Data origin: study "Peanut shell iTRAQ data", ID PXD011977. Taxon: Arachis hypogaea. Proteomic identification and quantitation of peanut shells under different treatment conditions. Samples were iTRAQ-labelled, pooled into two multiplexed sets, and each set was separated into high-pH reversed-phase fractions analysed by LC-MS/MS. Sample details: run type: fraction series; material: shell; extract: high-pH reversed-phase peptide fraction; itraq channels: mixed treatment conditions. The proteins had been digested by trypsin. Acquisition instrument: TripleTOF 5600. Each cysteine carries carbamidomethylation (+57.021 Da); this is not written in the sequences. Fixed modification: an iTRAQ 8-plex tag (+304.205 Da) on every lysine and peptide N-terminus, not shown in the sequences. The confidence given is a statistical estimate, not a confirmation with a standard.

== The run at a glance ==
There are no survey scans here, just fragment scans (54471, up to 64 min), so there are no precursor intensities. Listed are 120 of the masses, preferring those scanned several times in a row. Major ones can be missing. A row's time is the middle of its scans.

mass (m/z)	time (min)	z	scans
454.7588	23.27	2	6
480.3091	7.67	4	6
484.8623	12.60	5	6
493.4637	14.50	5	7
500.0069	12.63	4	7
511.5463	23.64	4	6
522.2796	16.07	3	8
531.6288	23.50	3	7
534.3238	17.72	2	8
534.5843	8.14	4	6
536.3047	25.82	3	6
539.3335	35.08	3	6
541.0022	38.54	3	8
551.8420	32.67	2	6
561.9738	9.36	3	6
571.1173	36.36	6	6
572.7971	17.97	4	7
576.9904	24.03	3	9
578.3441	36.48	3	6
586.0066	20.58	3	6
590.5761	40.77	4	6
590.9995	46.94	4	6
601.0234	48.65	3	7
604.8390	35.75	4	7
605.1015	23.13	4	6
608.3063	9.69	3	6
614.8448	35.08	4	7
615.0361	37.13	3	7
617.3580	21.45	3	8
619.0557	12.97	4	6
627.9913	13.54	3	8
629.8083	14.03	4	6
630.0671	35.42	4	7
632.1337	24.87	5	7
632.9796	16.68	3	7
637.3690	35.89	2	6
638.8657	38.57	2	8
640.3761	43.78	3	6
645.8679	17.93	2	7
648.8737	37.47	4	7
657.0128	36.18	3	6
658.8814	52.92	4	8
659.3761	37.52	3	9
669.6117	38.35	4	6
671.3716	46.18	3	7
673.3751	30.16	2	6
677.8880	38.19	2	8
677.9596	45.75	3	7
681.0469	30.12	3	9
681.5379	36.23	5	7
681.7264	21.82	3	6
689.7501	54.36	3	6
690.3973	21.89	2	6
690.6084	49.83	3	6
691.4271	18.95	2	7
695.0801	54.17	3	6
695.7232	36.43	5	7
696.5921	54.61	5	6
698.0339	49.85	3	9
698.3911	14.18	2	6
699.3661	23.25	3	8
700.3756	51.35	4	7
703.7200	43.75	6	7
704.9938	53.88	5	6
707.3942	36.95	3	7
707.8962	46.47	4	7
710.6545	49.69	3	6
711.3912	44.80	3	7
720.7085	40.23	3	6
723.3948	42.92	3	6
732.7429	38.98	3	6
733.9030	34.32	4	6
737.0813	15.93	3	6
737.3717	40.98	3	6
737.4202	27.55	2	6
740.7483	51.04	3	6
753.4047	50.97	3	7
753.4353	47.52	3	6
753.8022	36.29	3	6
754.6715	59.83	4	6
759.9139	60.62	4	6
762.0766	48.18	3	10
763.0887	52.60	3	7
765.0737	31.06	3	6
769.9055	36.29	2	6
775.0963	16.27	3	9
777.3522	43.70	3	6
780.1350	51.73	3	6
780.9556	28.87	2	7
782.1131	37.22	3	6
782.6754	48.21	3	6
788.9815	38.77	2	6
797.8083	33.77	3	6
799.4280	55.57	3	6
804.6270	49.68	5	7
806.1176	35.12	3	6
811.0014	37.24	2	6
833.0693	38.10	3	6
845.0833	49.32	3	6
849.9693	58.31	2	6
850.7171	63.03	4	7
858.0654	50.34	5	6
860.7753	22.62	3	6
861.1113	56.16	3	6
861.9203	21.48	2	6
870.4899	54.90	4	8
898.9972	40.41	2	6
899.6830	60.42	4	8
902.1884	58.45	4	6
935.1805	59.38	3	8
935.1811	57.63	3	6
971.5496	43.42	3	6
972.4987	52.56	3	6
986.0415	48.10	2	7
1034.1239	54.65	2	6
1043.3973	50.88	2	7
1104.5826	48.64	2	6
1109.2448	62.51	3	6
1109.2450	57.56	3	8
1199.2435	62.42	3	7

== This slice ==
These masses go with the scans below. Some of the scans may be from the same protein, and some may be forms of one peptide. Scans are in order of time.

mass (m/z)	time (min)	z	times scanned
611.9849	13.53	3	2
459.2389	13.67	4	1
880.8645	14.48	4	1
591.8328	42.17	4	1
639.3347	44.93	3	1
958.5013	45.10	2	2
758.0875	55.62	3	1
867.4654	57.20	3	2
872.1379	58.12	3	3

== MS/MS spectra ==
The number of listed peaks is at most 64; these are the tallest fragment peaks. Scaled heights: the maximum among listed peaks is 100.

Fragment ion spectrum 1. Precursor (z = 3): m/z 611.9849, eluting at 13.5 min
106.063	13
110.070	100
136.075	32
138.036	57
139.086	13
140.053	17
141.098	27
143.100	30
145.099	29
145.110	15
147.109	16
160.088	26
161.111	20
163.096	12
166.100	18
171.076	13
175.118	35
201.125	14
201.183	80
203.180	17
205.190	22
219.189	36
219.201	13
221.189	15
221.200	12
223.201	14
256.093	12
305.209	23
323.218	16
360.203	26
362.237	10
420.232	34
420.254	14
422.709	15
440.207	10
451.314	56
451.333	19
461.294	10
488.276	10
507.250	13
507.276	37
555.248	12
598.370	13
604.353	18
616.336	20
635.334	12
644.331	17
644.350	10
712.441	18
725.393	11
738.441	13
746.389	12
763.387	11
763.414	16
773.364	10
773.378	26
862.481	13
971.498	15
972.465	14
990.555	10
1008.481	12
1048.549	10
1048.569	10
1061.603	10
Peak identities: 110.070 [imm. H], 175.118 [y1], 420.232 [b1], 422.709 [b5^2], 488.276 [y4], 507.276 [b2], 616.336 [a3], 644.331 [b3], 746.389 [y6-17], 763.414 [y6], 773.378 [b4], 862.481 [y7], 972.465 [b6], 990.555 [y8]
Best match: DSHEAQVQFALER
Confidence in the match: 99%
Alternative assignments: n/a
From: Methyltransferase (Ahy_B03g062566, A0A444ZUP3)

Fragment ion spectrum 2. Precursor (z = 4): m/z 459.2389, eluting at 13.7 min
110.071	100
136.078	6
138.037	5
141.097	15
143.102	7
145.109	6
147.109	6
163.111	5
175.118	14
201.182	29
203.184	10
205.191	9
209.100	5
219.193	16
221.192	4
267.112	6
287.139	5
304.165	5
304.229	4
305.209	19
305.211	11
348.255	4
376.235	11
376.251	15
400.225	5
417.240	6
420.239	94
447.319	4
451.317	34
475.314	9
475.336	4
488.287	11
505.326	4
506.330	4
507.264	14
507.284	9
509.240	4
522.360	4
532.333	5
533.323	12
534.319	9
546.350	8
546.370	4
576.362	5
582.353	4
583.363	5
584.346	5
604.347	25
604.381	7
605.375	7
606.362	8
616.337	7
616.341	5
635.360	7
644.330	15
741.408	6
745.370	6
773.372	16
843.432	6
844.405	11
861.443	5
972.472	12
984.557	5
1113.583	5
Same neutral mass as scan 1, at another charge and at about the same time. The peaks in common include scan 1's b1, b2, b3, b4, b6, y1 and y4.
Peak identities: 110.071 [imm. H], 175.118 [y1], 287.139 [y2-17], 304.165 [y2], 305.211 [intact tag], 400.225 [y3-17], 417.240 [y3], 420.239 [b1], 488.287 [y4], 507.264 [b2], 616.337 [a3], 635.360 [y5], 644.330 [b3], 773.372 [b4], 844.405 [b5], 972.472 [b6]
Best match: DSHEAQVQFALER
Confidence in the match: 99%
Alternative assignments: n/a
From: Methyltransferase (Ahy_B03g062566, A0A444ZUP3)

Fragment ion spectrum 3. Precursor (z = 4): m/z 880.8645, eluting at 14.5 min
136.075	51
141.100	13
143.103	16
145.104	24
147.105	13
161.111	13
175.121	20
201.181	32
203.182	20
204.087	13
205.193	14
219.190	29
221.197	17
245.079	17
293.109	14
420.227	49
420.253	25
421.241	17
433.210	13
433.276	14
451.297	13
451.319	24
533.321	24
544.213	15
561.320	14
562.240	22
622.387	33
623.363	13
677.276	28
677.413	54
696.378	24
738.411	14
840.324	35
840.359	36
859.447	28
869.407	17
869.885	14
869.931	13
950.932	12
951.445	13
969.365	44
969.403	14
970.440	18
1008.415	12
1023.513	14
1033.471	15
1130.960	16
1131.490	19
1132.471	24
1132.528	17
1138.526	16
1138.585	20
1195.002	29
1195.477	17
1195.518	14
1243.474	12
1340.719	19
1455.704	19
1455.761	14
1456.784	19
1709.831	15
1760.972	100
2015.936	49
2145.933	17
Peak identities: 136.075 [imm. Y], 175.121 [y1], 433.210 [y3], 433.276 [b1], 561.320 [b2], 562.240 [y4], 677.276 [y5], 840.324 [y6], 869.407 [b11^2], 950.932 [b12^2], 969.365 [y7], 1195.002 [b16^2], 1243.474 [y9-18]
Best match: QQYERPDEEEEYDEDEYEYDEEER
Confidence in the match: 90%
Alternative assignments: n/a
From: Arachin Ahy-2 (Q647H3)

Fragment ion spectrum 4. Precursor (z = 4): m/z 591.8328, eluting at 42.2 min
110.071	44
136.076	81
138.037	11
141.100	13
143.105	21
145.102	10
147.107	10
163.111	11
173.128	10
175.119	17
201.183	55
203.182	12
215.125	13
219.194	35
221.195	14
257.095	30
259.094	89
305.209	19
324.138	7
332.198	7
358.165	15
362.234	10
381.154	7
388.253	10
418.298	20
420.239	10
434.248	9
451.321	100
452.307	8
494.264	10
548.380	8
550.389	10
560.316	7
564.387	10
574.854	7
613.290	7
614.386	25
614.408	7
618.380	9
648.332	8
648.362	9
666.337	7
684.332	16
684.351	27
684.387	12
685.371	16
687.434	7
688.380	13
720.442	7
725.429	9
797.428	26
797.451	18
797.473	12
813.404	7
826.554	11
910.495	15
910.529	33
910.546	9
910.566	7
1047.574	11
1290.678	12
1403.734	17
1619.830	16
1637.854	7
Peak identities: 110.071 [imm. H], 136.076 [imm. Y], 381.154 [HAN[Deamidated]G internal], 451.321 [y1], 614.386 [y2], 666.337 [b3-18], 684.351 [b3], 797.428 [b4], 797.473 [y4-17], 910.529 [b5], 1047.574 [b6], 1290.678 [b9], 1403.734 [b10], 1619.830 [b12-18], 1637.854 [b12]
Best match: TYDLIHAN[Deamidated]GLFSLYK
Confidence in the match: 95%
Alternative assignments: n/a
From: Methyltransferase (Ahy_B03g062566, A0A444ZUP3)

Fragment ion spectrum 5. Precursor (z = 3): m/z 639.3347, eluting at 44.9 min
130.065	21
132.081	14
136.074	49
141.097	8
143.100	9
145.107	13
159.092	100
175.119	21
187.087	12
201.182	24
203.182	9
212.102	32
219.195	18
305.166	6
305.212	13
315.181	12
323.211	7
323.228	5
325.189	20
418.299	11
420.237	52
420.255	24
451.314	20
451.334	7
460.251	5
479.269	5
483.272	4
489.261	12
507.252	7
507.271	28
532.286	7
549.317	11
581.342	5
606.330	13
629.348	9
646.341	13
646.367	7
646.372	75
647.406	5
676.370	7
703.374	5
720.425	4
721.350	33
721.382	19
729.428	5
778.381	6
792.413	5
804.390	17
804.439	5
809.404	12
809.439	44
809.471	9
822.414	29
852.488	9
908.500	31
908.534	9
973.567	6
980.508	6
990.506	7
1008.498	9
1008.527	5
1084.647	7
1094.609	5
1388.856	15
Peak identities: 136.074 [imm. Y], 159.092 [imm. W], 175.119 [y1], 212.102 [PN internal], 305.166 [y2-17], 305.212 [intact tag], 325.189 [PNL internal], 420.237 [b1], 479.269 [a2], 489.261 [b2-18], 507.271 [b2], 532.286 [y4-17], 549.317 [y4], 606.330 [b3], 629.348 [y5-17], 646.367 [y5], 792.413 [y6-17], 804.390 [b5-18], 809.439 [y6], 822.414 [b5], 908.500 [y7], 1008.498 [b6]
Best match: N[Deamidated]SVDTWVYPNLFR
Confidence in the match: 99%
Alternative assignments: n/a
From: 4-alpha-glucanotransferase (Ahy_B06g083622, A0A444YQ95)

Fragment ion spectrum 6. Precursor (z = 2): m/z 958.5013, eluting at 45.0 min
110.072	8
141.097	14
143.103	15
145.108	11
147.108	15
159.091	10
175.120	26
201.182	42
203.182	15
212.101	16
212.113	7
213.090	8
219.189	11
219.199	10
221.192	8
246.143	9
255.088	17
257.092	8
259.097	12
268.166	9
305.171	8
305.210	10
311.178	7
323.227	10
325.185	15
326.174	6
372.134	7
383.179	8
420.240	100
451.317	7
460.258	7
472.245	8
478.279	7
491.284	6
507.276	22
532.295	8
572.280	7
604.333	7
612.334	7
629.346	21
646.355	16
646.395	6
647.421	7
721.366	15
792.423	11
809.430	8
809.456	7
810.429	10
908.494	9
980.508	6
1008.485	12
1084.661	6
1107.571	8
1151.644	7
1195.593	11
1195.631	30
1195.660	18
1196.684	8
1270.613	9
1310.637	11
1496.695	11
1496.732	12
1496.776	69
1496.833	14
The same neutral mass as scan 5, in a different charge state and at about the same time. Shared peaks include scan 5's b1, b2, b6, y1, y5, y6 and y7.
Peak identities: 159.091 [imm. W], 175.120 [y1], 305.210 [intact tag], 325.185 [PNL internal], 420.240 [b1], 507.276 [b2], 532.295 [y4-17], 629.346 [y5-17], 646.355 [y5], 721.366 [b4], 809.430 [y6], 908.494 [y7], 1008.485 [b6], 1107.571 [b7], 1195.631 [y9], 1270.613 [b8], 1310.637 [y10], 1496.732 [y12]
Best match: N[Deamidated]SVDTWVYPNLFR
Confidence in the match: 99%
Alternative assignments: n/a
From: 4-alpha-glucanotransferase (Ahy_B06g083622, A0A444YQ95)

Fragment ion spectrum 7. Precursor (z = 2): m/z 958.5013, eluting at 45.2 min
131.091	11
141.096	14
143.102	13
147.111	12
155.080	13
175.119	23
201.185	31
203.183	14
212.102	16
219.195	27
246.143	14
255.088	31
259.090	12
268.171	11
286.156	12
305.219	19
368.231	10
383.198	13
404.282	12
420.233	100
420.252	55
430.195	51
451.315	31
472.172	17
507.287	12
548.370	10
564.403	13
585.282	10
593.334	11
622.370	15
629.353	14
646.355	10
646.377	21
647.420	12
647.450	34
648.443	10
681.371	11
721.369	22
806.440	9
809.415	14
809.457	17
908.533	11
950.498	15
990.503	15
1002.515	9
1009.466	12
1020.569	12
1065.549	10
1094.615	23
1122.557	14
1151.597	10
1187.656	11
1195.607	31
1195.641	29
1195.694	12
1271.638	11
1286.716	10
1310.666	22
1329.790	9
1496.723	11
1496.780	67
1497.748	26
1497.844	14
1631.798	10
Same precursor as scan 6 and at about the same time. Recurring here: scan 6's b1, b4, y1, y6 and y9.
Peak identities: 175.119 [y1], 420.233 [b1], 629.353 [y5-17], 646.377 [y5], 721.369 [b4], 809.415 [y6], 990.503 [b6-18], 1195.641 [y9], 1310.666 [y10], 1496.780 [y12]
Best match: N[Deamidated]SVDTWVYPNLFR
Confidence in the match: 90%
Alternative assignments: n/a
From: 4-alpha-glucanotransferase (Ahy_B06g083622, A0A444YQ95)

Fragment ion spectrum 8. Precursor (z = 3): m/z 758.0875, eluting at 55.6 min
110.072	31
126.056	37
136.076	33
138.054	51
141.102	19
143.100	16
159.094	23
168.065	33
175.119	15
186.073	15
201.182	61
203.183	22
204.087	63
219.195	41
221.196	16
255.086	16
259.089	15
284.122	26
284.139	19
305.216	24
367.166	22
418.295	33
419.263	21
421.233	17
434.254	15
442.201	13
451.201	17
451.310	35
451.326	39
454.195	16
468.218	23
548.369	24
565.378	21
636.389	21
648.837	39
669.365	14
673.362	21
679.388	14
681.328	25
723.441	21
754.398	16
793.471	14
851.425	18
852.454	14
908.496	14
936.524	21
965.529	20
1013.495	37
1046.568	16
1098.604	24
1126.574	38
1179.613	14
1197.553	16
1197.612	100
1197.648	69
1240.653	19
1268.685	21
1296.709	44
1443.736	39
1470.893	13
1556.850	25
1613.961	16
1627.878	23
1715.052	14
Peak identities: nothing assigned
Best match: unassigned

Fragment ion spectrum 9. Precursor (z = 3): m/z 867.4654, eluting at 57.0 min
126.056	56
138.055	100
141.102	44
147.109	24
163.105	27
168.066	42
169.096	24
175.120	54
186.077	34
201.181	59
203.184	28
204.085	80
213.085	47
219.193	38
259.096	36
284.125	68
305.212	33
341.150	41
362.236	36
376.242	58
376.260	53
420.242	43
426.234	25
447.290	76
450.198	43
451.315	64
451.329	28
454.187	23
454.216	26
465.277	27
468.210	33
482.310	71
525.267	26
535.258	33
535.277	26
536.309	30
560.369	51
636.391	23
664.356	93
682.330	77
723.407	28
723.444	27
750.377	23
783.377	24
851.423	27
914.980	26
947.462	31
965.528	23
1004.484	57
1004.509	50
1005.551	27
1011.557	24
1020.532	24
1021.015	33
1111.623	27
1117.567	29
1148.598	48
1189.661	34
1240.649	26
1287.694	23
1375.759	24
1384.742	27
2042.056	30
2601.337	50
Peak identities: 175.120 [y1], 305.212 [intact tag], 447.290 [b2], 465.277 [y4-17], 482.310 [y4], 560.369 [b3], 750.377 [y12^2], 914.980 [y15^2], 1021.015 [y17^2], 1148.598 [b18-17^2], 1384.742 [y11]
Best match: AALPDLTDDLLEEMMRPPLR
Confidence in the match: 90%
Alternative assignments: n/a
From: Cyanate hydratase (CYN, A0A445C853)

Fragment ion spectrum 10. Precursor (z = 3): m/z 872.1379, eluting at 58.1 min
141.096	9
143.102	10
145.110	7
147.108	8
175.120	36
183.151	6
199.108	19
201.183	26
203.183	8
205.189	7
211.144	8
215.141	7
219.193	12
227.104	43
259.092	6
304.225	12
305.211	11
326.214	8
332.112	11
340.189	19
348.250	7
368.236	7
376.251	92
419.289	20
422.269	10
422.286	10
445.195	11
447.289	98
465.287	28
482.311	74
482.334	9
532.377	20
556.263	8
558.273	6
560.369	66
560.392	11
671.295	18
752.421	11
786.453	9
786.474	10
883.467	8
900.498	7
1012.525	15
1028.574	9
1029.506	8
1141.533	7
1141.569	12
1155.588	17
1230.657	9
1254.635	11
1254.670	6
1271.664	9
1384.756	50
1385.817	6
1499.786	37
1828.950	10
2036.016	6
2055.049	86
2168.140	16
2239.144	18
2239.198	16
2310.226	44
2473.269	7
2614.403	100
Peak identities: 175.120 [y1], 183.151 [LP-28 internal], 199.108 [PE-28 internal], 211.144 [LP internal], 215.141 [LT internal], 227.104 [PE internal], 332.112 [TDD internal], 340.189 [LPE internal], 348.250 [a1], 368.236 [y3-17], 376.251 [b1], 419.289 [a2], 445.195 [LTDD internal], 447.289 [b2], 465.287 [y4-17], 482.311 [y4], 532.377 [a3], 556.263 [PELTD internal], 560.369 [b3], 671.295 [PELTDD internal], 752.421 [y6-17], 786.474 [b5], 883.467 [y7-17], 900.498 [y7], 1012.525 [y8-17], 1141.569 [y9-17], 1155.588 [b18-17^2], 1230.657 [b9], 1254.635 [y10-17], 1271.664 [y10], 1384.756 [y11], 1499.786 [y12], 1828.950 [y15], 2055.049 [y17], 2168.140 [y18], 2239.144 [y19], 2310.226 [b18-17], 2614.403 [parent]
Best match: AALPELTDDLLEEMMRPPLR
Confidence in the match: 99%
Alternative assignments: n/a
From: a variant or close relative of Cyanate hydratase (CYN, A0A445C853)

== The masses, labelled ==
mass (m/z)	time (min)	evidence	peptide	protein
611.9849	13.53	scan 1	DSHEAQVQFALER	Methyltransferase (A0A444ZUP3)
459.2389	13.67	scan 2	DSHEAQVQFALER	Methyltransferase (A0A444ZUP3)
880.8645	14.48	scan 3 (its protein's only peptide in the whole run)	QQYERPDEEEEYDEDEYEYDEEER	Arachin Ahy-2 (Q647H3) (rests on one peptide)
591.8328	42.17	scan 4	TYDLIHAN[Deamidated]GLFSLYK	Methyltransferase (A0A444ZUP3)
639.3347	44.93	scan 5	N[Deamidated]SVDTWVYPNLFR	4-alpha-glucanotransferase (A0A444YQ95)
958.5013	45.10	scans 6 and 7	N[Deamidated]SVDTWVYPNLFR	4-alpha-glucanotransferase (A0A444YQ95)
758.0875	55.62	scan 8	unlabelled	-
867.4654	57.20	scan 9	AALPDLTDDLLEEMMRPPLR	CYN
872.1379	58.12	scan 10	AALPELTDDLLEEMMRPPLR	a variant or close relative of CYN

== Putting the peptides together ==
- Scans 1, 2 and 4: 2 peptides of Methyltransferase (Ahy_B03g062566, A0A444ZUP3). These scans cover residues 237-249 and 518-532 of its 610 residues.
- Scans 9 and 10: 2 peptides of Cyanate hydratase (CYN, A0A445C853) or of its close relatives.